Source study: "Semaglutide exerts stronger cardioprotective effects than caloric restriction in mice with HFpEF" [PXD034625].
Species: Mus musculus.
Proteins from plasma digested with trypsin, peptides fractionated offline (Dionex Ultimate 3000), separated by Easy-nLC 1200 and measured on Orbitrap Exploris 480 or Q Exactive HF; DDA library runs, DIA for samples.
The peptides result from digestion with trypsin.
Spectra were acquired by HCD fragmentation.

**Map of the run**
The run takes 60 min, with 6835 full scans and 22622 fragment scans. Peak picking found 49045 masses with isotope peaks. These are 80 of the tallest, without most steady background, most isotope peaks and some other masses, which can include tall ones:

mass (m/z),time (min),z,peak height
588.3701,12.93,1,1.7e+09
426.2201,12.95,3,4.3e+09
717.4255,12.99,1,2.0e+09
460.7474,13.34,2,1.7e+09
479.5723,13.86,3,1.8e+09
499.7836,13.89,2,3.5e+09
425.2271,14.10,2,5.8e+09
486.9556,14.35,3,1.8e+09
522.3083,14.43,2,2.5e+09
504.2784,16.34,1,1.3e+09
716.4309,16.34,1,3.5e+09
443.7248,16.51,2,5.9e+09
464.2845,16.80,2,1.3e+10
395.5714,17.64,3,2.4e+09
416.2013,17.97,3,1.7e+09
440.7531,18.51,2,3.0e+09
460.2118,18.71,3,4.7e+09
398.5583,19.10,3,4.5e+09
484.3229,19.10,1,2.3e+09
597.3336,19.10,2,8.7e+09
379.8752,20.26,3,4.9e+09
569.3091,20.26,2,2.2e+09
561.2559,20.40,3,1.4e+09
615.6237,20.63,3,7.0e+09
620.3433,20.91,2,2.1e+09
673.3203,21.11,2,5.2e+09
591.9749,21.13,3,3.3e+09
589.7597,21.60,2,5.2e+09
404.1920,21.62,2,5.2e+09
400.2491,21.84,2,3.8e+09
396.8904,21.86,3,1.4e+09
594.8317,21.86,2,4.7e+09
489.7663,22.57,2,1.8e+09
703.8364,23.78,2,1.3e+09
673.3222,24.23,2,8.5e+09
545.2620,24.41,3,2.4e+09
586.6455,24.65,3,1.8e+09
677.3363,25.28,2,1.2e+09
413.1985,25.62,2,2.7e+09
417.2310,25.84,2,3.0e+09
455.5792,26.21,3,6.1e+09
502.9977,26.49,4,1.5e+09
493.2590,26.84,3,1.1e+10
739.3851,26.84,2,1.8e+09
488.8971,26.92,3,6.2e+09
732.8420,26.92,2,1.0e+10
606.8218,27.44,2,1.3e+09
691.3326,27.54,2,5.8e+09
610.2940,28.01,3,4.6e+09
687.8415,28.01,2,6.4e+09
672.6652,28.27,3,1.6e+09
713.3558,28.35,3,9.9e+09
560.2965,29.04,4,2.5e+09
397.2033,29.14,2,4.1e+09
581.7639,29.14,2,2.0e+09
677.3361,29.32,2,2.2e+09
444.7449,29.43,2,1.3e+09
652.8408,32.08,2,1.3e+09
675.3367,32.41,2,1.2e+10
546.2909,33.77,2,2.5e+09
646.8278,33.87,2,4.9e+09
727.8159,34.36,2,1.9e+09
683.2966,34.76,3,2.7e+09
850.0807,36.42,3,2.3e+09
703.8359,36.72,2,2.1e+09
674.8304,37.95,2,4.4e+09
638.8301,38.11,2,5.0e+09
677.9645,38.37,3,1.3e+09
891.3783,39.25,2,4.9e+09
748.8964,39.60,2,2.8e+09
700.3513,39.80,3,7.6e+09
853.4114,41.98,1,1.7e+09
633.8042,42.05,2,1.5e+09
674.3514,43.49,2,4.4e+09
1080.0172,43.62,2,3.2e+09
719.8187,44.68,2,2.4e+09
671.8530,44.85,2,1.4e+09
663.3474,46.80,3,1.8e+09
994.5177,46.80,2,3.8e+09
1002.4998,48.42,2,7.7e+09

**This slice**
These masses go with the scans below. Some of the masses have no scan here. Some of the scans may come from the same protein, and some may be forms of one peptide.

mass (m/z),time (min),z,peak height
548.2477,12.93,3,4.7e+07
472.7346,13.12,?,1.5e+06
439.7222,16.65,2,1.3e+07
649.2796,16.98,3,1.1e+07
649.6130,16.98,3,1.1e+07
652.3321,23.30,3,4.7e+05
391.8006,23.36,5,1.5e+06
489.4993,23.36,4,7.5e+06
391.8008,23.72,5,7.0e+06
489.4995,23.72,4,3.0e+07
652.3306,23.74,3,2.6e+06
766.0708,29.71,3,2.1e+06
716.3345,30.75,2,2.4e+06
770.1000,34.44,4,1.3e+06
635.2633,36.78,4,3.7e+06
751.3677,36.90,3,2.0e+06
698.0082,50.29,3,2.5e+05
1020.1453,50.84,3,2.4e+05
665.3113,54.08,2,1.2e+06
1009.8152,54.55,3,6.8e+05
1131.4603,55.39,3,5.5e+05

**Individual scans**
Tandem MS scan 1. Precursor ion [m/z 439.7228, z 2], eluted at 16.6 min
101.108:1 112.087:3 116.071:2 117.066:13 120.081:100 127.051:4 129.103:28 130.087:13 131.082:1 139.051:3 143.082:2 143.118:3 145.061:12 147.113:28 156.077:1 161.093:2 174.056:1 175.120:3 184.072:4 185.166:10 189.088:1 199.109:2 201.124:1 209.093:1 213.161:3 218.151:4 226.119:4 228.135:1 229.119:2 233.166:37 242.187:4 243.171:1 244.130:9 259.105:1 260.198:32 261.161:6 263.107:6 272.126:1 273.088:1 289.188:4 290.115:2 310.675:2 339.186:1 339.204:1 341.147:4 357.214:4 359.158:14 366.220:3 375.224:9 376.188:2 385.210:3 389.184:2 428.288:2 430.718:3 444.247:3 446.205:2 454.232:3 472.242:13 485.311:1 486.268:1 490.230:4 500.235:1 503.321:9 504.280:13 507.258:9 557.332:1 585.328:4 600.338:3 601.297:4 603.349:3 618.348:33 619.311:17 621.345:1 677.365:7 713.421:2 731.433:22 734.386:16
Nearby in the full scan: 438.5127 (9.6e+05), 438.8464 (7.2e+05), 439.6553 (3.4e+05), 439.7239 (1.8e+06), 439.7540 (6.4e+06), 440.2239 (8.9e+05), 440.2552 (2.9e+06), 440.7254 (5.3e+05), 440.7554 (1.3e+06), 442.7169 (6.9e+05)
Top hit: GSGGIW[Dioxidation]AAK 0.90
Source protein: Serum amyloid A-4 protein (Saa4, P31532)
Annotation: y1 +K at 147.11, y2 +A at 218.15, y3 +A at 289.19, y4 +W[Dioxidation] at 507.26, y5++ +I at 310.68, y6 +G at 677.37, y6++ at 339.19, y7 +G at 734.39, b2 +GS at 145.06, b4 +GG at 259.11, y1-H2O at 129.10, y1-NH3 at 130.09, y2-NH3 at 201.12, y4-NH3 at 490.23, b2-H2O at 127.05, b3-H2O at 184.07, a2 at 117.07, p-H2O++ at 430.72, internal-GGI at 228.14, internal-GIW[Dioxidation] at 389.18, internal-GGIW[Dioxidation] at 446.21, K immonium at 101.11

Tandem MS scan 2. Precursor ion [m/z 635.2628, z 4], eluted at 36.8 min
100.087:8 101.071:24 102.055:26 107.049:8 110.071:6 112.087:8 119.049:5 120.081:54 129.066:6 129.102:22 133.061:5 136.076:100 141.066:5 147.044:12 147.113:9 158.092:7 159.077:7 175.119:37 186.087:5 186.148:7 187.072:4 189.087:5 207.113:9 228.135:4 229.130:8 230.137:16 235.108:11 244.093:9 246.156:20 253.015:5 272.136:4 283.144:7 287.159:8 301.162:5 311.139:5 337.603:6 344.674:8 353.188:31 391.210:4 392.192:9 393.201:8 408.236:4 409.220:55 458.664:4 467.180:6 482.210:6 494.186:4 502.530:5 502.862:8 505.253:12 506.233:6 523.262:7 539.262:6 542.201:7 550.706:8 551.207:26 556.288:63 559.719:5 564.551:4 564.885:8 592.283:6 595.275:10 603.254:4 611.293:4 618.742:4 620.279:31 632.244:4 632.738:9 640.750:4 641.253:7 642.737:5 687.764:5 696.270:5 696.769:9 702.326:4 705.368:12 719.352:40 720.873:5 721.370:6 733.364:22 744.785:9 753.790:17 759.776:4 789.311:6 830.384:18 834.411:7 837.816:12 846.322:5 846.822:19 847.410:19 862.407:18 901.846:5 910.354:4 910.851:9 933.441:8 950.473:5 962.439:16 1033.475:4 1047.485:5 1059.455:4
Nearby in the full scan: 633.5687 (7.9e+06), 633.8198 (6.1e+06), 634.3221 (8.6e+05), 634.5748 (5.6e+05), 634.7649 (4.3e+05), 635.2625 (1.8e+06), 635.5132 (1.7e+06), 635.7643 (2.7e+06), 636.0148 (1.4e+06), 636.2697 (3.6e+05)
Top hit: no reliable match

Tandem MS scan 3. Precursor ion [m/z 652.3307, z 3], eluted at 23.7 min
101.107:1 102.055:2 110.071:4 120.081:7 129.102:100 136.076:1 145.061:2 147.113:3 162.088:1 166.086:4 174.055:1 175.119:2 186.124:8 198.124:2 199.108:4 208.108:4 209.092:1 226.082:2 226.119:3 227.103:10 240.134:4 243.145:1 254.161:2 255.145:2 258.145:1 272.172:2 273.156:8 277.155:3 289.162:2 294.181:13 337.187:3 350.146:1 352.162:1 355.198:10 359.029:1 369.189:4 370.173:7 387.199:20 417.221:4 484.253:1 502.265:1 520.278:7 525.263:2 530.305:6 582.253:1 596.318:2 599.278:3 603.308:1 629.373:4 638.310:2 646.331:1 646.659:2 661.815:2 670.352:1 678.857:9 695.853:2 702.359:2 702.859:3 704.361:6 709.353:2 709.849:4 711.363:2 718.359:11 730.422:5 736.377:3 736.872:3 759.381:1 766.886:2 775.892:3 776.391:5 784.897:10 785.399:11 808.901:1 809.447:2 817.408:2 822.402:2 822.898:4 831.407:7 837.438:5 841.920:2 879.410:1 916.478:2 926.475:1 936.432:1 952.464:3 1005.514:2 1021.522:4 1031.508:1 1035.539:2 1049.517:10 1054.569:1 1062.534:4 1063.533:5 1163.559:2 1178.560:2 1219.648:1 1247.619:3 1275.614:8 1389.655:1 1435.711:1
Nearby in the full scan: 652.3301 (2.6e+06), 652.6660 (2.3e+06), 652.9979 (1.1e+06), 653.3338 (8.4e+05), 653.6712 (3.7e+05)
Top hit: SGKNPN[Deamidated]HFRPEGLPEKF 0.99
Source protein: Serum amyloid A-4 protein (Saa4, P31532)
Annotation: y1 +F at 166.09, y2 +K at 294.18, y4 +PE at 520.28, y8 at 916.48, y10 +FR at 1219.65, y11++ +H at 678.86, y12++ +N[Deamidated] at 736.38, y13++ +P at 784.90, y14++ +N at 841.92, b2 +SG at 145.06, b3 +K at 273.16, b4 +N at 387.20, b5 +P at 484.25, b6 +N[Deamidated] at 599.28, b12++ at 661.82, b13 +L at 1435.71, b13++ at 718.36, b14++ +P at 766.89, b15++ +E at 831.41, y2-NH3 at 277.16, y4-H2O at 502.27, y9-H2O at 1054.57, y13-H2O++ at 775.89, y13-NH3++ at 776.39, b3-H2O at 255.15, b4-H2O at 369.19, b4-NH3 at 370.17, b6-NH3 at 582.25, b13-H2O++ at 709.35, b13-NH3++ at 709.85, b15-H2O++ at 822.40, b15-NH3++ at 822.90, p-H2O+++ at 646.33, p-NH3+++ at 646.66, internal-PEK-H2O at 337.19, internal-PN[Deamidated]H at 350.15, internal-PEK at 355.20, K immonium at 101.11, E immonium at 102.06, H immonium at 110.07, F immonium at 120.08, y12++ 13C at 736.87, y13++ 13C at 785.40

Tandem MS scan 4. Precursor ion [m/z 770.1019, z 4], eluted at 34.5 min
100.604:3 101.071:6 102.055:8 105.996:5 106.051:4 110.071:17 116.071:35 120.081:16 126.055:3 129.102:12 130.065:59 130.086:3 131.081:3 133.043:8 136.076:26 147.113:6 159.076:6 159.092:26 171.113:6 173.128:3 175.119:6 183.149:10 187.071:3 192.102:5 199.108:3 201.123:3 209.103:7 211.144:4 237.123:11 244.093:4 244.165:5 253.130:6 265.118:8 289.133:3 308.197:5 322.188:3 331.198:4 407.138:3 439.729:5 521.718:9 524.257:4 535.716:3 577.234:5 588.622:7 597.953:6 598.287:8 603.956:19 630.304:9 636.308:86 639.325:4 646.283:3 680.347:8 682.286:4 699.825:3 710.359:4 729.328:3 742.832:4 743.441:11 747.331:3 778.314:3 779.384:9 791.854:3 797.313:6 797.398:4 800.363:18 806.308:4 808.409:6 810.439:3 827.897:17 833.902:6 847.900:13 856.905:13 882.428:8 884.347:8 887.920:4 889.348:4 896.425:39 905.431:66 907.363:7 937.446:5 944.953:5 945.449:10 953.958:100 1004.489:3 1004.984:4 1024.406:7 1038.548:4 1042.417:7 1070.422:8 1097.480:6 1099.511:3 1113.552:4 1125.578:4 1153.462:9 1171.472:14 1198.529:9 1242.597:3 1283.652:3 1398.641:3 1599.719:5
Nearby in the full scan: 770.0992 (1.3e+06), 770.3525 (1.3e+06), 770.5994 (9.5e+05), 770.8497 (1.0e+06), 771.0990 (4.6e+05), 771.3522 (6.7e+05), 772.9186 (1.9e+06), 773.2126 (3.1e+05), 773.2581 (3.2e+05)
Top hit: YTC[Carbamidomethyl]KEDSWTPPISNSLTC[Carbamidomethyl]EQGVRDHP 0.99
Source protein: a variant or close relative of Complement component C6 (C6, E9Q6D8)
Annotation: y1 +P at 116.07, y2 +H at 253.13, y4 +RD at 524.26, y6 +GV at 680.35, y7 +Q at 808.41, y8 +E at 937.45, y9 +C[Carbamidomethyl] at 1097.48, y10 +T at 1198.53, y12 +SL at 1398.64, y12++ at 699.83, y14 +SN at 1599.72, y14++ at 800.36, y15++ +I at 856.91, y16++ +P at 905.43, y16+++ at 603.96, y17++ +P at 953.96, y17+++ at 636.31, y18++ +T at 1004.49, y25++++ at 729.33, b2 +YT at 265.12, b5 +C[Carbamidomethyl]KE at 682.29, b6 +D at 797.31, b7 +S at 884.35, b8 +W at 1070.42, b8++ at 535.72, b9 +T at 1171.47, y14-NH3++ at 791.85, y15-H2O++ at 847.90, y16-H2O++ at 896.43, y17-H2O++ at 944.95, y17-NH3++ at 945.45, b3-H2O at 407.14, b9-H2O at 1153.46, b9-H2O++ at 577.23, a2 at 237.12, internal-TP-CO at 171.11, internal-IS-CO at 173.13, internal-PI-CO at 183.15, internal-TP at 199.11, internal-IS at 201.12, internal-PI at 211.14, internal-C[Carbamidomethyl]K at 289.13, internal-PPI at 308.20, Q immonium at 101.07, E immonium at 102.06, H immonium at 110.07, C(cam) immonium at 133.04, Y immonium at 136.08, W immonium at 159.09, y18++ 13C at 1004.98

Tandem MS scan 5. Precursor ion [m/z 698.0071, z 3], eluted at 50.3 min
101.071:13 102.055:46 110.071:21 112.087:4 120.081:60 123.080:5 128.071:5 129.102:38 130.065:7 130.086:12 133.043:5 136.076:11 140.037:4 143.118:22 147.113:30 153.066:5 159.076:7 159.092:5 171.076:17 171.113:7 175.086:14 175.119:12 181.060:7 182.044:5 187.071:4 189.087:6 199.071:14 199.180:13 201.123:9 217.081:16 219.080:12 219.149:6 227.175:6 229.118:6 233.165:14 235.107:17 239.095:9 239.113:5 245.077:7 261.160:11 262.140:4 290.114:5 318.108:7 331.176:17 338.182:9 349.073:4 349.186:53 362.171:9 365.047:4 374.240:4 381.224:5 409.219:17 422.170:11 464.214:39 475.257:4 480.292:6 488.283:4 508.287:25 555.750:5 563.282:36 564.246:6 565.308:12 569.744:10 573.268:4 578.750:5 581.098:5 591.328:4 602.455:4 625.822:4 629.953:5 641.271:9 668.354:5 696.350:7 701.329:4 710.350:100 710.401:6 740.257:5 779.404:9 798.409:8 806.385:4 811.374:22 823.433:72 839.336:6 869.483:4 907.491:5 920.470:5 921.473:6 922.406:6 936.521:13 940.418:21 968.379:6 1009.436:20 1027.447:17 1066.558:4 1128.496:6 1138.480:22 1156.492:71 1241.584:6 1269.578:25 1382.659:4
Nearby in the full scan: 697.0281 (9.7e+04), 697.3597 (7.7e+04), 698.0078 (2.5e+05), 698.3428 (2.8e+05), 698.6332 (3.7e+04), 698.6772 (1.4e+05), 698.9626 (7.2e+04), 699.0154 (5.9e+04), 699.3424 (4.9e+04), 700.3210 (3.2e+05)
Top hit: AVTHVGMDESEIIFVDW[Oxidation]K 0.90
Source protein: Alpha-1-acid glycoprotein 1 (Orm1, Q60590) (or a close relative)
Annotation: y1 +K at 147.11, y2 +W[Oxidation] at 349.19, y3 +D at 464.21, y4 +V at 563.28, y5 +F at 710.35, y6 +I at 823.43, y7 +I at 936.52, b2 +AV at 171.11, b4 +TH at 409.22, b5 +V at 508.29, b6 +G at 565.31, b7 +M at 696.35, b8 +D at 811.37, b9 +E at 940.42, b10 +S at 1027.45, b11 +E at 1156.49, b11++ at 578.75, b12 +I at 1269.58, b13 +I at 1382.66, y1-H2O at 129.10, y1-NH3 at 130.09, y2-H2O at 331.18, b9-H2O at 922.41, b10-H2O at 1009.44, b11-H2O at 1138.48, b11-H2O++ at 569.74, a2 at 143.12, a4 at 381.22, a5 at 480.29, a7 at 668.35, a11 at 1128.50, a12 at 1241.58, internal-ES-CO at 189.09, internal-ES-H2O at 199.07, internal-II-CO at 199.18, internal-VT at 201.12, internal-ES at 217.08, internal-II at 227.18, internal-IF-CO at 233.17, internal-TH at 239.11, internal-DE at 245.08, internal-IF at 261.16, internal-DW[Oxidation]-CO at 290.11, internal-DW[Oxidation] at 318.11, internal-VTH at 338.18, internal-FVD at 362.17, internal-IFVD at 475.26, internal-FVDW[Oxidation] at 564.25, E immonium at 102.06, H immonium at 110.07, F immonium at 120.08, W immonium at 159.09

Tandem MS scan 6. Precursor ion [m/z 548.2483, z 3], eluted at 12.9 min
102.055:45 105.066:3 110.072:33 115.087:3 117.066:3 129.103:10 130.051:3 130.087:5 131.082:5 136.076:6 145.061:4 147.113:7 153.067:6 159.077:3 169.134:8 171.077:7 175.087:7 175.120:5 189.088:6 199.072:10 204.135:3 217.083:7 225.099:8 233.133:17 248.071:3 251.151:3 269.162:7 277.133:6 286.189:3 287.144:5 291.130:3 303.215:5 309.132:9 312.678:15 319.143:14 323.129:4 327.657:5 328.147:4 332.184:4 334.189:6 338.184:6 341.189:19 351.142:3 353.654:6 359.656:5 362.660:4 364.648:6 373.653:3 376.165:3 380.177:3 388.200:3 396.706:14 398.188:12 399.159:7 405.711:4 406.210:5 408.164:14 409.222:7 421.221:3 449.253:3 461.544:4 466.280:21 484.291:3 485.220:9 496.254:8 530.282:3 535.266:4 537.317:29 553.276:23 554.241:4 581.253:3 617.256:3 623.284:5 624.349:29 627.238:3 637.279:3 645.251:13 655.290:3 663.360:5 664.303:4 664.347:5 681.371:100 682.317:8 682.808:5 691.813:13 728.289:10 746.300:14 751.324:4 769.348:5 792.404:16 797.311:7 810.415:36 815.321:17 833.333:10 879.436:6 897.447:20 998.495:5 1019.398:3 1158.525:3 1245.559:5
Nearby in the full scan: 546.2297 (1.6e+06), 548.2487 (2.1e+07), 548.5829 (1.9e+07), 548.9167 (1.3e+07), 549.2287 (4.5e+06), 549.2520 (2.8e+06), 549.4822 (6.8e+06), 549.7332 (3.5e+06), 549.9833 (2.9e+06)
Top hit: M[Oxidation]LHSC[Carbamidomethyl]TSEGSAYRK 0.99
Source protein: Hepatocyte growth factor activator serine protease (Hgfac, Q9R098)
Annotation: y1 +K at 147.11, y2 +R at 303.22, y3 +Y at 466.28, y4 +A at 537.32, y4++ at 269.16, y5 +S at 624.35, y5++ at 312.68, y6 +G at 681.37, y6++ at 341.19, y7 +E at 810.42, y7++ at 405.71, y8 +S at 897.45, y9 +T at 998.50, y10 +C[Carbamidomethyl] at 1158.53, y11 +S at 1245.56, y11++ at 623.28, y12++ +H at 691.81, y12+++ at 461.54, b3 +M[Oxidation]LH at 398.19, b4 +S at 485.22, b5 +C[Carbamidomethyl] at 645.25, b5++ at 323.13, b6 +T at 746.30, b6++ at 373.65, b7 +S at 833.33, b9 +EG at 1019.40, y1-H2O at 129.10, y1-NH3 at 130.09, y2-NH3 at 286.19, y3-NH3 at 449.25, y6-H2O at 663.36, y6-NH3 at 664.35, y6-H2O++ at 332.18, y7-H2O at 792.40, y7-H2O++ at 396.71, y8-H2O at 879.44, y12-H2O++ at 682.81, b3-CH4SO at 334.19, b3-H2O at 380.18, b4-CH4SO at 421.22, b5-CH4SO at 581.25, b5-H2O at 627.24, b6-H2O at 728.29, b6-H2O++ at 364.65, b7-H2O at 815.32, b7-H2O++ at 408.16, a2 at 233.13, a5 at 617.26, internal-GS-CO at 117.07, internal-SA-CO at 131.08, internal-GS at 145.06, internal-SA at 159.08, internal-TS-H2O at 171.08, internal-TS at 189.09, internal-SE-H2O at 199.07, internal-SE at 217.08, internal-HS at 225.10, internal-SC[Carbamidomethyl] at 248.07, internal-LH at 251.15, internal-LHS at 338.18, E immonium at 102.06, H immonium at 110.07, Y immonium at 136.08

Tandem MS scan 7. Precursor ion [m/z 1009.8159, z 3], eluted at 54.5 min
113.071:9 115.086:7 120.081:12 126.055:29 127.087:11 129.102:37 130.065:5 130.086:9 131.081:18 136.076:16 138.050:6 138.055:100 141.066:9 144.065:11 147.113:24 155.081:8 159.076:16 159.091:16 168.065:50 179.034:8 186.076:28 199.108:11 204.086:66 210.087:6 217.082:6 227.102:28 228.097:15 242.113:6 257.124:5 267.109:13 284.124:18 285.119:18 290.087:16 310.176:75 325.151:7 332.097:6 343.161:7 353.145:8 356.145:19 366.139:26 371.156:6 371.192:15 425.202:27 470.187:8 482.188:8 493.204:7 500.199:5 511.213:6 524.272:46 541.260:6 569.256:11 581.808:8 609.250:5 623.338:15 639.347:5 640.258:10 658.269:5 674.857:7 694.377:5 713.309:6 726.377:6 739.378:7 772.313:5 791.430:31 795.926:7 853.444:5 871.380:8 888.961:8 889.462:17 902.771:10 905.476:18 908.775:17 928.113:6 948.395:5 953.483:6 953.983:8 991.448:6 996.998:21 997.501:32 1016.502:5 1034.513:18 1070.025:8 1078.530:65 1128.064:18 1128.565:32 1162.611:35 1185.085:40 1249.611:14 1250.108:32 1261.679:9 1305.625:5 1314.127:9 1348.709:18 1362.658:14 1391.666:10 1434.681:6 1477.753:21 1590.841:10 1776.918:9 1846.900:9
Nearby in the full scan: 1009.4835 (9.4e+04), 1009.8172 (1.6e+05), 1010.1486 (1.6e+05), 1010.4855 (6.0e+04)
Top hit: GTSGPEENVYSEWLESVKENPAVVDYK as its M+1 isotope 0.99
Source protein: Complement component C6 (C6, E9Q6D8)
Annotation: y1 +K at 147.11, y2 +Y at 310.18, y3 +D at 425.20, y4 +V at 524.27, y5 +V at 623.34, y6 +A at 694.38, y7 +P at 791.43, y8 +N at 905.48, y9 +E at 1034.51, y10 +K at 1162.61, y10++ at 581.81, y11 +V at 1261.68, y12 +S at 1348.71, y12++ at 674.86, y13 +E at 1477.75, y13++ at 739.38, y14 +L at 1590.84, y14++ at 795.93, y15 +W at 1776.92, y15++ at 888.96, y16++ +E at 953.48, y17++ +S at 997.00, y18++ +Y at 1078.53, y19++ +V at 1128.06, y20++ +N at 1185.09, y21++ +E at 1249.61, y22++ +E at 1314.13, y23++ +P at 1362.66, y25++ +SG at 1434.68, b2 +GT at 159.08, b7 at 658.27, b8 +N at 772.31, b9 +V at 871.38, y1-H2O at 129.10, y1-NH3 at 130.09, y9-H2O at 1016.50, y18-NH3++ at 1070.03, y22-NH3++ at 1305.63, b2-H2O at 141.07, b3-H2O at 228.10, b4-H2O at 285.12, b6-H2O at 511.21, b7-H2O at 640.26, a2 at 131.08, internal-GP-CO at 127.09, internal-GP at 155.08, internal-PE-CO at 199.11, internal-SE at 217.08, internal-PE at 227.10, internal-SGP at 242.11, internal-GPE at 284.12, internal-ENV-H2O at 325.15, internal-ENV at 343.16, internal-PEE at 356.15, internal-SGPE at 371.16, internal-PEEN at 470.19, internal-PEENV at 569.26, Y immonium at 136.08, W immonium at 159.09, y15++ 13C at 889.46, y16++ 13C at 953.98, y17++ 13C at 997.50, y19++ 13C at 1128.57, y21++ 13C at 1250.11

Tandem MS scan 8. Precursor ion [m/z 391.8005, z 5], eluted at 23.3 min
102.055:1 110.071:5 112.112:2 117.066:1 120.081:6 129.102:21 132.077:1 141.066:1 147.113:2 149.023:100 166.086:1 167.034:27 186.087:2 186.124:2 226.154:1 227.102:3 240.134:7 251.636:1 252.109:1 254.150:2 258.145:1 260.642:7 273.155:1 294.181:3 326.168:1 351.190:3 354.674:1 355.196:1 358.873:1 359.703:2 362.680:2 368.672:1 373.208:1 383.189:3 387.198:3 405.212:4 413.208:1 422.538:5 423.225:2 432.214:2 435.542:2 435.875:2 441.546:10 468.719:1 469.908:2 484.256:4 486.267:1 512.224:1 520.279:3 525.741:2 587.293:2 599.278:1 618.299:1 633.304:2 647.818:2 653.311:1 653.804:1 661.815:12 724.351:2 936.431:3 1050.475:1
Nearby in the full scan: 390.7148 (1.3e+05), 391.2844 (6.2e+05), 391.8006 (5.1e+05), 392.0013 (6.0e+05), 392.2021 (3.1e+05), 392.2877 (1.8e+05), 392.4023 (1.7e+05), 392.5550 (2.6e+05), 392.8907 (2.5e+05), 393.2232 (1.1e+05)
The same neutral mass as scan 3, at another charge and at about the same time. The peaks in common include scan 3's b3, b4, b5, b6, b12++, y1, y2 and y4.
Top hit: SGKNPN[Deamidated]HFRPEGLPEKF 0.90
Source protein: Serum amyloid A-4 protein (Saa4, P31532)
Annotation: y1 +F at 166.09, y2 +K at 294.18, y3 +E at 423.23, y4 +P at 520.28, y4++ at 260.64, b3 +SGK at 273.16, b4 +N at 387.20, b5 +P at 484.26, b6 +N[Deamidated] at 599.28, b7++ +H at 368.67, b11++ at 633.30, b11+++ at 422.54, b12++ +G at 661.82, b12+++ at 441.55, y3-H2O at 405.21, y4-H2O++ at 251.64, a2 at 117.07, internal-PEK at 355.20, internal-PN[Deamidated]HFR at 653.31, E immonium at 102.06, H immonium at 110.07, F immonium at 120.08

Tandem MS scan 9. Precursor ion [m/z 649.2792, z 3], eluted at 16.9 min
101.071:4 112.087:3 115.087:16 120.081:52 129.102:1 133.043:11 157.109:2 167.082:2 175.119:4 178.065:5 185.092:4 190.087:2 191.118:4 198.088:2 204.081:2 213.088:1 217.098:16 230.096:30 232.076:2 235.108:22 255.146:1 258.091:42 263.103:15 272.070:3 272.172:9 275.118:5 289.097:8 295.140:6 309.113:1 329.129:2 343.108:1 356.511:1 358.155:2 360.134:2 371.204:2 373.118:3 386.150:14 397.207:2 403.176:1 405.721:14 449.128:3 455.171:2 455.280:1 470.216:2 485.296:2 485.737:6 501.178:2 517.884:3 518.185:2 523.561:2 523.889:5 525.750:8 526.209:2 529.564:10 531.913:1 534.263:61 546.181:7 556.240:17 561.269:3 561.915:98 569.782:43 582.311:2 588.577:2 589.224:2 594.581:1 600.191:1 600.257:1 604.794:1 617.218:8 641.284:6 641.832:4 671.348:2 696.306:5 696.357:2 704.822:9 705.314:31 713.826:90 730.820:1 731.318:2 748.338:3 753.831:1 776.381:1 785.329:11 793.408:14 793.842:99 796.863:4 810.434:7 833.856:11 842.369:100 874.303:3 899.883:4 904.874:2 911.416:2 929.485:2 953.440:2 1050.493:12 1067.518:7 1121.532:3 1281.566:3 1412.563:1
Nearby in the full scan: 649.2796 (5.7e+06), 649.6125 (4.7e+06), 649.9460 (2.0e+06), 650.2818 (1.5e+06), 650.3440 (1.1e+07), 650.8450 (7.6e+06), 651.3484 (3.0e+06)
Top hit: FDPC[Carbamidomethyl]QC[Carbamidomethyl]APC[Carbamidomethyl]PNNGRPR 0.99
Source protein: Complement component C6 (C6, E9Q6D8)
Annotation: y1 +R at 175.12, y2 +P at 272.17, y4 +GR at 485.30, y7 +PNN at 810.43, y7++ at 405.72, y8++ +C[Carbamidomethyl] at 485.74, y9 +P at 1067.52, y9++ at 534.26, y10++ +A at 569.78, y12++ +QC[Carbamidomethyl] at 713.83, y13++ +C[Carbamidomethyl] at 793.84, y13+++ at 529.56, y14++ +P at 842.37, y14+++ at 561.92, y15++ +D at 899.88, y15+++ at 600.26, b2 +FD at 263.10, y1-H2O at 157.11, y2-NH3 at 255.15, y5-NH3 at 582.31, y6-NH3 at 696.36, y7-NH3 at 793.41, y7-NH3++ at 397.21, y8-NH3 at 953.44, y9-NH3 at 1050.49, y9-NH3++ at 525.75, y10-NH3 at 1121.53, y10-NH3++ at 561.27, y11-NH3 at 1281.57, y11-NH3++ at 641.28, y12-NH3++ at 705.31, y13-NH3++ at 785.33, y14-NH3++ at 833.86, a2 at 235.11, internal-DP-CO at 185.09, internal-C[Carbamidomethyl]A-CO at 204.08, internal-DP at 213.09, internal-PC[Carbamidomethyl]-CO at 230.10, internal-C[Carbamidomethyl]A at 232.08, internal-PC[Carbamidomethyl] at 258.09, internal-C[Carbamidomethyl]Q at 289.10, internal-C[Carbamidomethyl]AP at 329.13, internal-QC[Carbamidomethyl]A at 360.13, internal-DPC[Carbamidomethyl] at 373.12, internal-PC[Carbamidomethyl]Q at 386.15, internal-C[Carbamidomethyl]QC[Carbamidomethyl] at 449.13, internal-DPC[Carbamidomethyl]Q at 501.18, internal-PC[Carbamidomethyl]QC[Carbamidomethyl] at 546.18, internal-PC[Carbamidomethyl]QC[Carbamidomethyl]A at 617.22, Q immonium at 101.07, R-NH3 immonium at 112.09, F immonium at 120.08, C(cam) immonium at 133.04

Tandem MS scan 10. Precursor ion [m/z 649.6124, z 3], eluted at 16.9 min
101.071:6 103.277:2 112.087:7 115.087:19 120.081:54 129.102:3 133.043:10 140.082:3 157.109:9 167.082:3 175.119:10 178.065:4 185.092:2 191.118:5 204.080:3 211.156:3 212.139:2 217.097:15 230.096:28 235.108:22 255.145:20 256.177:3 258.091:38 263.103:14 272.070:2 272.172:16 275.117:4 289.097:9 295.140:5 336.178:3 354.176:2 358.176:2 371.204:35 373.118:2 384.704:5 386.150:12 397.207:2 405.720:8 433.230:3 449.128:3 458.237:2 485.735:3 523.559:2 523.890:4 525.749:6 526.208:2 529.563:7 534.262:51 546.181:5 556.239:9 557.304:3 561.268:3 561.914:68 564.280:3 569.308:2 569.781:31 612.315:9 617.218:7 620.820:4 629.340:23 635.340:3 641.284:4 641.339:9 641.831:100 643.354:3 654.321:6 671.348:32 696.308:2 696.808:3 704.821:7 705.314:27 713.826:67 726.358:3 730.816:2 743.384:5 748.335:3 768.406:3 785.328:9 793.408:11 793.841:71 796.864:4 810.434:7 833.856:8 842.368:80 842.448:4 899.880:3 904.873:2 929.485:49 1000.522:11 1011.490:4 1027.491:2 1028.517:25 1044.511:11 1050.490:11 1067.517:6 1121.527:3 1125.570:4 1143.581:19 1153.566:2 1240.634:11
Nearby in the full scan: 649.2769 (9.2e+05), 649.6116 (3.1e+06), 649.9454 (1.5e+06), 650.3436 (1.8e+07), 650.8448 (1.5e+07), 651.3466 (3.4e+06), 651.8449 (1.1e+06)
Top hit: FDPC[Carbamidomethyl]QC[Carbamidomethyl]APC[Carbamidomethyl]PNNGRPR as its M+1 isotope 0.99
Source protein: Complement component C6 (C6, E9Q6D8)
Annotation: y1 +R at 175.12, y2 +P at 272.17, y7 at 810.43, y7++ at 405.72, y8++ +C[Carbamidomethyl] at 485.74, y9 +P at 1067.52, y9++ at 534.26, y10++ +A at 569.78, y12++ +QC[Carbamidomethyl] at 713.83, y13++ +C[Carbamidomethyl] at 793.84, y13+++ at 529.56, y14++ +P at 842.37, y14+++ at 561.91, y15++ +D at 899.88, b2 +FD at 263.10, y1-H2O at 157.11, y2-NH3 at 255.15, y7-NH3 at 793.41, y7-NH3++ at 397.21, y9-NH3 at 1050.49, y9-NH3++ at 525.75, y10-NH3 at 1121.53, y10-NH3++ at 561.27, y11-NH3++ at 641.28, y12-NH3++ at 705.31, y13-NH3++ at 785.33, y14-NH3++ at 833.86, a2 at 235.11, internal-PC[Carbamidomethyl]-CO at 230.10, internal-PC[Carbamidomethyl] at 258.09, internal-C[Carbamidomethyl]Q at 289.10, internal-DPC[Carbamidomethyl] at 373.12, internal-PC[Carbamidomethyl]Q at 386.15, internal-C[Carbamidomethyl]QC[Carbamidomethyl] at 449.13, internal-PC[Carbamidomethyl]QC[Carbamidomethyl] at 546.18, internal-PC[Carbamidomethyl]QC[Carbamidomethyl]A at 617.22, Q immonium at 101.07, R-NH3 immonium at 112.09, F immonium at 120.08, C(cam) immonium at 133.04

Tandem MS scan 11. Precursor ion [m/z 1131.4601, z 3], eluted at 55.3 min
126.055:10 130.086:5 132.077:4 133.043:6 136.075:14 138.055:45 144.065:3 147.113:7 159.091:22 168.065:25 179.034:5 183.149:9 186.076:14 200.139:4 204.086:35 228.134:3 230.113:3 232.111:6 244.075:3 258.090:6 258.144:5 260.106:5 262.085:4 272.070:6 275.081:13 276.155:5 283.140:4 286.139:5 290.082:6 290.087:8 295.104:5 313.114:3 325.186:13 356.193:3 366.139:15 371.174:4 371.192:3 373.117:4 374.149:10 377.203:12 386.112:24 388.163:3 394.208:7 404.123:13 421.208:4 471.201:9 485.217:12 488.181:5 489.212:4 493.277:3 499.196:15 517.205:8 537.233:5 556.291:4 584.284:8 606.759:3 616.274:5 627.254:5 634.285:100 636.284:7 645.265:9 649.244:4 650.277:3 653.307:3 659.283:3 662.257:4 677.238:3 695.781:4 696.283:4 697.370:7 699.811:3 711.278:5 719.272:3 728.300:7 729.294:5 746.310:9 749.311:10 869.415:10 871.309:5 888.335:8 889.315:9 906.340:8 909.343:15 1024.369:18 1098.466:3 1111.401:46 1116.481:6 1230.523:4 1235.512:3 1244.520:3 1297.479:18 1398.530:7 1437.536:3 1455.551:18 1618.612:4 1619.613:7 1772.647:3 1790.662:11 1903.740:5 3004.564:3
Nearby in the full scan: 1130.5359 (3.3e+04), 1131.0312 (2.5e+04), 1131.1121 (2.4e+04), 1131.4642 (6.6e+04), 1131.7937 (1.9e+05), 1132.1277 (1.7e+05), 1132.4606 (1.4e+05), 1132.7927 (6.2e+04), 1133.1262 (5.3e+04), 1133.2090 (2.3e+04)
Top hit: EC[Carbamidomethyl]NLQTC[Carbamidomethyl]PINC[Carbamidomethyl]VLGDYGTWSDC[Carbamidomethyl]DPC[Carbamidomethyl]TEK 0.99
Source protein: Complement component C6 (C6, E9Q6D8)
Annotation: y1 +K at 147.11, y2 +E at 276.16, y3 +T at 377.20, y4 +C[Carbamidomethyl] at 537.23, y5 +P at 634.29, y6 +D at 749.31, y7 +C[Carbamidomethyl] at 909.34, y8 +D at 1024.37, y9 +S at 1111.40, y10 +W at 1297.48, y10++ at 649.24, y11 +T at 1398.53, y12 +G at 1455.55, y13 +Y at 1618.61, y15 +GD at 1790.66, y16 +L at 1903.74, b2 +EC[Carbamidomethyl] at 290.08, b3 +N at 404.12, b4 +L at 517.21, b5 +Q at 645.27, b6 +T at 746.31, b7 +C[Carbamidomethyl] at 906.34, b9 +PI at 1116.48, b10 +N at 1230.52, y1-NH3 at 130.09, y2-H2O at 258.14, y5-H2O at 616.27, y12-H2O at 1437.54, y12-H2O++ at 719.27, y15-H2O at 1772.65, y21-NH3++ at 1235.51, b2-H2O at 272.07, b3-H2O at 386.11, b4-H2O at 499.20, b5-H2O at 627.25, b6-H2O at 728.30, b7-H2O at 888.34, b7-NH3 at 889.32, b9-H2O at 1098.47, a2 at 262.09, a4 at 489.21, internal-NL-CO at 200.14, internal-NL at 228.13, internal-QT at 230.11, internal-C[Carbamidomethyl]V-CO at 232.11, internal-C[Carbamidomethyl]P at 258.09, internal-C[Carbamidomethyl]V at 260.11, internal-C[Carbamidomethyl]N at 275.08, internal-LGD at 286.14, internal-PIN at 325.19, internal-NLQ at 356.19, internal-C[Carbamidomethyl]PI at 371.17, internal-C[Carbamidomethyl]DP at 373.12, internal-NC[Carbamidomethyl]V at 374.15, internal-C[Carbamidomethyl]NL at 388.16, internal-C[Carbamidomethyl]PIN at 485.22, internal-PC[Carbamidomethyl]TE at 488.18, internal-PINC[Carbamidomethyl]V at 584.28, internal-PINC[Carbamidomethyl]VL at 697.37, C(cam) immonium at 133.04, Y immonium at 136.08, W immonium at 159.09, y13 13C at 1619.61

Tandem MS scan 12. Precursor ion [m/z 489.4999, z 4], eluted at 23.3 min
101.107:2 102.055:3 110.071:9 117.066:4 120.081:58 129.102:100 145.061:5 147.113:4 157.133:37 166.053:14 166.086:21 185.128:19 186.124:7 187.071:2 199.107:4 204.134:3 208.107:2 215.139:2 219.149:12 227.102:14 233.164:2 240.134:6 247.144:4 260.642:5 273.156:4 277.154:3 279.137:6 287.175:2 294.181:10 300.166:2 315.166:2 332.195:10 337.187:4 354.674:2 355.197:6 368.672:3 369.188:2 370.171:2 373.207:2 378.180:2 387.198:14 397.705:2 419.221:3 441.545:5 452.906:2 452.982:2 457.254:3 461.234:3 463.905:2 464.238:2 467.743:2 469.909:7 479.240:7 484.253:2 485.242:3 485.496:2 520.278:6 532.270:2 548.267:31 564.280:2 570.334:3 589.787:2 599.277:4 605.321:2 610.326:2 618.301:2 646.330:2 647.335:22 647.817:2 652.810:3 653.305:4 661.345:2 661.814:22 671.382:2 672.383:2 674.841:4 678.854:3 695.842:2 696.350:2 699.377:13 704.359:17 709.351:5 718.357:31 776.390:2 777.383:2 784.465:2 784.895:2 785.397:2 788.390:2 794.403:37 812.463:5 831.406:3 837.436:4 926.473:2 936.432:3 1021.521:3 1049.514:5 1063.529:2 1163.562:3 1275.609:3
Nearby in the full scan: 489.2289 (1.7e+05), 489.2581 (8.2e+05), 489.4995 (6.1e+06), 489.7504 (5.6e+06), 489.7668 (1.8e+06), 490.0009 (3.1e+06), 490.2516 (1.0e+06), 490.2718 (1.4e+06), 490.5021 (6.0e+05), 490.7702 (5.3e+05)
Same neutral mass as scan 3, at another charge and at about the same time. Shared peaks include that scan's b12++, b13++, b15++, y1, y2, y4, y11++ and y13++.
Top hit: SGKNPN[Deamidated]HFRPEGLPEKF 0.98
Source protein: Serum amyloid A-4 protein (Saa4, P31532)
Annotation: y1 +F at 166.09, y2 +K at 294.18, y4 +PE at 520.28, y4++ at 260.64, y10++ at 610.33, y11++ +H at 678.85, y11+++ at 452.91, y13++ +PN[Deamidated] at 784.90, y16++++ +GKN at 467.74, b2 +SG at 145.06, b3 +K at 273.16, b4 +N at 387.20, b5 +P at 484.25, b6 +N[Deamidated] at 599.28, b7++ +H at 368.67, b12++ at 661.81, b12+++ at 441.55, b13++ +L at 718.36, b13+++ at 479.24, b15++ +PE at 831.41, y2-NH3 at 277.15, b4-H2O at 369.19, b4-NH3 at 370.17, b12-H2O++ at 652.81, b12-NH3++ at 653.31, b13-H2O++ at 709.35, a2 at 117.07, p-NH3++++ at 485.24, internal-GKN at 300.17, internal-PEK-H2O at 337.19, internal-PEK at 355.20, K immonium at 101.11, E immonium at 102.06, H immonium at 110.07, F immonium at 120.08, p-NH3++++ 13C at 485.50, y13++ 13C at 785.40

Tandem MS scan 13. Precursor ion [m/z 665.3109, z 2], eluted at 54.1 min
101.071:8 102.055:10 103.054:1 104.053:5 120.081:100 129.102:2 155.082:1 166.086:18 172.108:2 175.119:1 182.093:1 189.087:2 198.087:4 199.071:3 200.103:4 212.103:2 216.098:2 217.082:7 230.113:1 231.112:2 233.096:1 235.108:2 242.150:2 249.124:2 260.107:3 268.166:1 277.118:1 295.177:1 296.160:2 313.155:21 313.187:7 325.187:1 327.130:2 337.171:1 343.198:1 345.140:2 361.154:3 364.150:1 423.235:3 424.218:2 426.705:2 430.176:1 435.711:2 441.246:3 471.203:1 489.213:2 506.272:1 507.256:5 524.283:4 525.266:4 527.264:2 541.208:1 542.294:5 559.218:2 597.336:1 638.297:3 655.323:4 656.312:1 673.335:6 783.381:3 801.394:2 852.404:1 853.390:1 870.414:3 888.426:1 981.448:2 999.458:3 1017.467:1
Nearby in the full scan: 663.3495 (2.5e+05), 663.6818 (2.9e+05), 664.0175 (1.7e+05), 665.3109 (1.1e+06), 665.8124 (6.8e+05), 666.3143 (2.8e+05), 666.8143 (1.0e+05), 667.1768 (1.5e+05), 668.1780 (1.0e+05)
Top hit: QAIQTMQSEFF 0.99
Source protein: Alpha-1-acid glycoprotein 1 (Orm1, Q60590)
Annotation: y1 +F at 166.09, y2 +F at 313.16, b2 +QA at 200.10, b3 +I at 313.19, b4 +Q at 441.25, b5 +T at 542.29, b6 +M at 673.34, b7 +Q at 801.39, b8 +S at 888.43, b9 +E at 1017.47, b2-H2O at 182.09, b3-H2O at 295.18, b3-NH3 at 296.16, b4-H2O at 423.24, b4-NH3 at 424.22, b5-H2O at 524.28, b5-NH3 at 525.27, b6-H2O at 655.32, b7-H2O at 783.38, b8-H2O at 870.41, b9-H2O at 999.46, a1 at 101.07, a2 at 172.11, p-H2O++ at 656.31, internal-SE-CO at 189.09, internal-QS-H2O at 198.09, internal-SE-H2O at 199.07, internal-QT-H2O at 212.10, internal-QS at 216.10, internal-SE at 217.08, internal-QT at 230.11, internal-TM at 233.10, internal-IQ at 242.15, internal-EF-CO at 249.12, internal-MQ at 260.11, internal-EF at 277.12, internal-IQT-H2O at 325.19, internal-QSE-H2O at 327.13, internal-IQT at 343.20, internal-QSE at 345.14, internal-QTM at 361.15, internal-SEF at 364.15, internal-QTMQ at 489.21, E immonium at 102.06, M immonium at 104.05, F immonium at 120.08

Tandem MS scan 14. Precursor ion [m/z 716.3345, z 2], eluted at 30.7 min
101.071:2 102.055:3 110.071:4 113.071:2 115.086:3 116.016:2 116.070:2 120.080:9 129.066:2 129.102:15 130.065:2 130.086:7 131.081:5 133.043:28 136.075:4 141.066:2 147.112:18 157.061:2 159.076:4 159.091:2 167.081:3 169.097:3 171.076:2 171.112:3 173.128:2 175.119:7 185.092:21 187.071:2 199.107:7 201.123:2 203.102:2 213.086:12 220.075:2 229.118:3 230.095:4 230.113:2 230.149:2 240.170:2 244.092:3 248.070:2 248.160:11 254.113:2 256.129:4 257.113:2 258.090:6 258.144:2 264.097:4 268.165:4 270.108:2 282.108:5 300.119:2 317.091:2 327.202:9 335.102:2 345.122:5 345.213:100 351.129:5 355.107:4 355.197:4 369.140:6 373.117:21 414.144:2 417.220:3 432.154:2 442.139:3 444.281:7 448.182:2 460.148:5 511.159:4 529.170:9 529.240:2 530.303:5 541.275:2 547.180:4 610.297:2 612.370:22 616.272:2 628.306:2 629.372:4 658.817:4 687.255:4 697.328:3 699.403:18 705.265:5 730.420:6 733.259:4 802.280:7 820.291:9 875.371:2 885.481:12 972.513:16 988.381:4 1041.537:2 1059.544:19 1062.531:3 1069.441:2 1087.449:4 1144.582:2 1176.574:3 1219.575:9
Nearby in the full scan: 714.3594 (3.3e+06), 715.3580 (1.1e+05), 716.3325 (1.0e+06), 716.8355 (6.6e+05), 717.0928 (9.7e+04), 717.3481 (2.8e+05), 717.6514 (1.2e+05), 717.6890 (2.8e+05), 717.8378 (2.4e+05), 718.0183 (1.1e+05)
Top hit: DPC[Carbamidomethyl]SSWSPAVPTK 0.99
Source protein: Interleukin-18-binding protein (Il18bp, Q9Z0M9)
Annotation: y1 +K at 147.11, y2 +T at 248.16, y3 +P at 345.21, y4 +V at 444.28, y6 +PA at 612.37, y7 +S at 699.40, y8 +W at 885.48, y9 +S at 972.51, y10 +S at 1059.54, y11 +C[Carbamidomethyl] at 1219.58, y11++ at 610.30, y12++ +P at 658.82, b2 +DP at 213.09, b3 +C[Carbamidomethyl] at 373.12, b4 +S at 460.15, b5 +S at 547.18, b6 +W at 733.26, b7 +S at 820.29, b9 +PA at 988.38, b10 +V at 1087.45, y1-H2O at 129.10, y1-NH3 at 130.09, y2-H2O at 230.15, y3-H2O at 327.20, y10-H2O at 1041.54, b3-H2O at 355.11, b4-H2O at 442.14, b5-H2O at 529.17, b7-H2O at 802.28, b10-H2O at 1069.44, a2 at 185.09, a3 at 345.12, a4 at 432.15, a6 at 705.27, internal-PA at 169.10, internal-AV at 171.11, internal-PT at 199.11, internal-C[Carbamidomethyl]S-CO at 220.08, internal-PC[Carbamidomethyl]-CO at 230.10, internal-C[Carbamidomethyl]S at 248.07, internal-SPA at 256.13, internal-PC[Carbamidomethyl] at 258.09, internal-PAV at 268.17, internal-C[Carbamidomethyl]SS-H2O at 317.09, internal-C[Carbamidomethyl]SS at 335.10, internal-SPAV at 355.20, internal-SSWS at 448.18, C(cam) immonium at 133.04, W immonium at 159.09

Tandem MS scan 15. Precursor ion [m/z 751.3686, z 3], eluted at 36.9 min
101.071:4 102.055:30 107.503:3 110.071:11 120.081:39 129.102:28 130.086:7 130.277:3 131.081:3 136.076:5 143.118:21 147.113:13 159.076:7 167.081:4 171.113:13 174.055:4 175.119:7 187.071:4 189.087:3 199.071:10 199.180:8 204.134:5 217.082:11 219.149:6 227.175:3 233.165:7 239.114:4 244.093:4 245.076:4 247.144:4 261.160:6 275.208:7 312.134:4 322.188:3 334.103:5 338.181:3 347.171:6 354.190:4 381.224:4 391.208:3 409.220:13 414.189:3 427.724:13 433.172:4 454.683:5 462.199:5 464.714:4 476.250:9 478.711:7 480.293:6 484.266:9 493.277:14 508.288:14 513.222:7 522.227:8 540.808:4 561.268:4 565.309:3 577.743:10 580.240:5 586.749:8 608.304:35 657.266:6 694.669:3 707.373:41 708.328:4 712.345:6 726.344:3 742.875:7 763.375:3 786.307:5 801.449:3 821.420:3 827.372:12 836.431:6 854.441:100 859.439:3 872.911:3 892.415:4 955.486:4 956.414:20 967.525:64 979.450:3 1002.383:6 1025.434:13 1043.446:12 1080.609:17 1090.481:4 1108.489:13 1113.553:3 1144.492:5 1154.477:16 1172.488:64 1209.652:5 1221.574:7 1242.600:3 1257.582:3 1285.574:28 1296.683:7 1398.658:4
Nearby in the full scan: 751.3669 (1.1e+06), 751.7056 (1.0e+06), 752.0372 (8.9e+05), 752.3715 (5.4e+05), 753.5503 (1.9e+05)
Relative to scan 5, this peptide measures about 160.08 Da heavier. Recurring here: that scan's b2, b4, b5, b6 and y1.
Top hit: AVTHVGM[Oxidation]DESEIIFVDW[Dioxidation]KK 0.70
Source protein: Alpha-1-acid glycoprotein 1 (Orm1, Q60590) (or a close relative), if the peptide is right
Annotation: y1 +K at 147.11, y2 +K at 275.21, y3 +W[Dioxidation] at 493.28, y3++ at 247.14, y4 +D at 608.30, y5 +V at 707.37, y5++ at 354.19, y6 +F at 854.44, y6++ at 427.72, y7 +I at 967.53, y7++ at 484.27, y8 +I at 1080.61, y8++ at 540.81, y9 +E at 1209.65, y10 +S at 1296.68, y14++ at 872.91, y17+++ +THV at 694.67, b2 +AV at 171.11, b4 +TH at 409.22, b5 +V at 508.29, b6 +G at 565.31, b7 +M[Oxidation] at 712.35, b8 +D at 827.37, b8++ at 414.19, b9 +E at 956.41, b9++ at 478.71, b10 +S at 1043.45, b10++ at 522.23, b11 +E at 1172.49, b11++ at 586.75, b12 +I at 1285.57, b13 +I at 1398.66, y1-H2O at 129.10, y1-NH3 at 130.09, y3-NH3 at 476.25, y6-H2O at 836.43, b4-H2O at 391.21, b8-CH4SO at 763.38, b9-CH4SO at 892.42, b10-CH4SO at 979.45, b10-H2O at 1025.43, b10-H2O++ at 513.22, b11-CH4SO at 1108.49, b11-H2O at 1154.48, b11-H2O++ at 577.74, b12-CH4SO at 1221.57, a2 at 143.12, a4 at 381.22, a5 at 480.29, a11 at 1144.49, a12 at 1257.58, internal-ES-CO at 189.09, internal-ES-H2O at 199.07, internal-II-CO at 199.18, internal-ES at 217.08, internal-II at 227.18, internal-IF-CO at 233.17, internal-TH at 239.11, internal-DE at 245.08, internal-IF at 261.16, internal-DW[Dioxidation] at 334.10, internal-VTH at 338.18, internal-W[Dioxidation]K at 347.17, internal-VDW[Dioxidation] at 433.17, internal-DW[Dioxidation]K at 462.20, internal-VDW[Dioxidation]K at 561.27, internal-FVDW[Dioxidation] at 580.24, E immonium at 102.06, H immonium at 110.07, F immonium at 120.08

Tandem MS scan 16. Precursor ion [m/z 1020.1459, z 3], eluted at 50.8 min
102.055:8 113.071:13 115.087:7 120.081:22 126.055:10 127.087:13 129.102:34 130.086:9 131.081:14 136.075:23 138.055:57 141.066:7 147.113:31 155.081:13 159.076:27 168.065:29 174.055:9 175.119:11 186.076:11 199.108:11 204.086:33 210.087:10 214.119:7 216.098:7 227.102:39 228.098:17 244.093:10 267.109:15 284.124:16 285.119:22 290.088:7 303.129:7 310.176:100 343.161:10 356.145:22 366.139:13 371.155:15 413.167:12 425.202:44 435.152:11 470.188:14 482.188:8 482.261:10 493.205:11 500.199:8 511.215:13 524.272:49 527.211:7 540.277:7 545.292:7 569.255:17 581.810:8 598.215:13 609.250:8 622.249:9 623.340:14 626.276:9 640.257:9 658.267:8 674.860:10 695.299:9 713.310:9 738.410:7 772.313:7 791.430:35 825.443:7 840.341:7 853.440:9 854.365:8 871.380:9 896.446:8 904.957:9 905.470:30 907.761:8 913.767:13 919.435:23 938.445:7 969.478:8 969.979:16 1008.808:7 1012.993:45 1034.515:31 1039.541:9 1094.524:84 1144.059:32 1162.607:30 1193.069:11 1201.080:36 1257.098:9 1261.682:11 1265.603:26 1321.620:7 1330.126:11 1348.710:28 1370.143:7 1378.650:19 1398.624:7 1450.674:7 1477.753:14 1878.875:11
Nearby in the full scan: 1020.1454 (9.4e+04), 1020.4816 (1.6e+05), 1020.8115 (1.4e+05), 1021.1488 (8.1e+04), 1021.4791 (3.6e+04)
Top hit: GTSGPEENVYSEW[Dioxidation]LESVKENPAVVDYK 0.85
Source protein: Complement component C6 (C6, E9Q6D8)
Annotation: y1 +K at 147.11, y2 +Y at 310.18, y3 +D at 425.20, y4 +V at 524.27, y5 +V at 623.34, y7 +PA at 791.43, y8 +N at 905.47, y9 +E at 1034.52, y10 +K at 1162.61, y10++ at 581.81, y11 +V at 1261.68, y12 +S at 1348.71, y12++ at 674.86, y13 +E at 1477.75, y15++ +W[Dioxidation]L at 904.96, y16++ +E at 969.48, y17++ +S at 1012.99, y18++ +Y at 1094.52, y19++ +V at 1144.06, y20++ +N at 1201.08, y21++ +E at 1265.60, y22++ +E at 1330.13, y23++ +P at 1378.65, y24+++ +G at 938.45, y25++ +S at 1450.67, b2 +GT at 159.08, b4 +SG at 303.13, b7 +PEE at 658.27, b8 +N at 772.31, b9 +V at 871.38, y1-H2O at 129.10, y1-NH3 at 130.09, y15-NH3++ at 896.45, y21-NH3++ at 1257.10, y22-NH3++ at 1321.62, y23-NH3++ at 1370.14, b2-H2O at 141.07, b3-H2O at 228.10, b4-H2O at 285.12, b6-H2O at 511.22, b7-H2O at 640.26, a2 at 131.08, internal-GP-CO at 127.09, internal-GP at 155.08, internal-PE-CO at 199.11, internal-NV at 214.12, internal-EN-CO at 216.10, internal-PE at 227.10, internal-EN at 244.09, internal-GPE at 284.12, internal-ENV at 343.16, internal-PEE at 356.15, internal-SGPE at 371.16, internal-GPEE at 413.17, internal-SEW[Dioxidation] at 435.15, internal-PEEN at 470.19, internal-PAVVD at 482.26, internal-PEENV at 569.26, internal-YSEW[Dioxidation] at 598.22, E immonium at 102.06, Y immonium at 136.08, y16++ 13C at 969.98

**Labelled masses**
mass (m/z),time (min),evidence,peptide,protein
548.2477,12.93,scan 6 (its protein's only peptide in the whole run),M[Oxidation]LHSC[Carbamidomethyl]TSEGSAYRK,Hgfac (rests on one peptide)
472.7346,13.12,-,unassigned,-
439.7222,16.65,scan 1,GSGGIW[Dioxidation]AAK,Saa4
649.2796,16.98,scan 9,FDPC[Carbamidomethyl]QC[Carbamidomethyl]APC[Carbamidomethyl]PNNGRPR,C6
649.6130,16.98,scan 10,FDPC[Carbamidomethyl]QC[Carbamidomethyl]APC[Carbamidomethyl]PNNGRPR as its M+1 isotope,C6
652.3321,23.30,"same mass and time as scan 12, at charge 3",SGKNPN[Deamidated]HFRPEGLPEKF,Saa4
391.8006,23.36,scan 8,SGKNPN[Deamidated]HFRPEGLPEKF,Saa4
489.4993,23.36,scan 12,SGKNPN[Deamidated]HFRPEGLPEKF,Saa4
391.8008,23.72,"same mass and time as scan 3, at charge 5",SGKNPN[Deamidated]HFRPEGLPEKF,Saa4
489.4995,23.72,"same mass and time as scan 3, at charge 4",SGKNPN[Deamidated]HFRPEGLPEKF,Saa4
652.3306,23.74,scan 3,SGKNPN[Deamidated]HFRPEGLPEKF,Saa4
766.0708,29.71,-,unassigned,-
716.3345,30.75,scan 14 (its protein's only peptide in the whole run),DPC[Carbamidomethyl]SSWSPAVPTK,Il18bp (rests on one peptide)
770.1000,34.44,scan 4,YTC[Carbamidomethyl]KEDSWTPPISNSLTC[Carbamidomethyl]EQGVRDHP,a variant or close relative of C6
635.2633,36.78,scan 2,unassigned,-
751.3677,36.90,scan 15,AVTHVGM[Oxidation]DESEIIFVDW[Dioxidation]KK (uncertain),"Orm1 (or a close relative), if the peptide is right"
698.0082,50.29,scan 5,AVTHVGMDESEIIFVDW[Oxidation]K,Orm1 (or a close relative)
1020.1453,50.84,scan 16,GTSGPEENVYSEW[Dioxidation]LESVKENPAVVDYK,C6
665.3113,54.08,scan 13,QAIQTMQSEFF,Orm1
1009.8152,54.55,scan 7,GTSGPEENVYSEWLESVKENPAVVDYK as its M+1 isotope,C6
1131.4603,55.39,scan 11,EC[Carbamidomethyl]NLQTC[Carbamidomethyl]PINC[Carbamidomethyl]VLGDYGTWSDC[Carbamidomethyl]DPC[Carbamidomethyl]TEK,C6

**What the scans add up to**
- Scans 1, 3, 8 and 12: 2 peptides of Serum amyloid A-4 protein (Saa4, P31532). These scans cover residues 66-74 and 114-130 of its 130 residues.
- Scans 4, 7, 9, 10, 11 and 16: 4 peptides of Complement component C6 (C6, E9Q6D8) or of its close relatives.
- Scans 5 and 13: 2 peptides of Alpha-1-acid glycoprotein 1 (Orm1, Q60590). These scans cover residues 58-68 and 163-180 of its 207 residues. 1 of the peptides could also come from a close relative. Scan 15 may belong here too.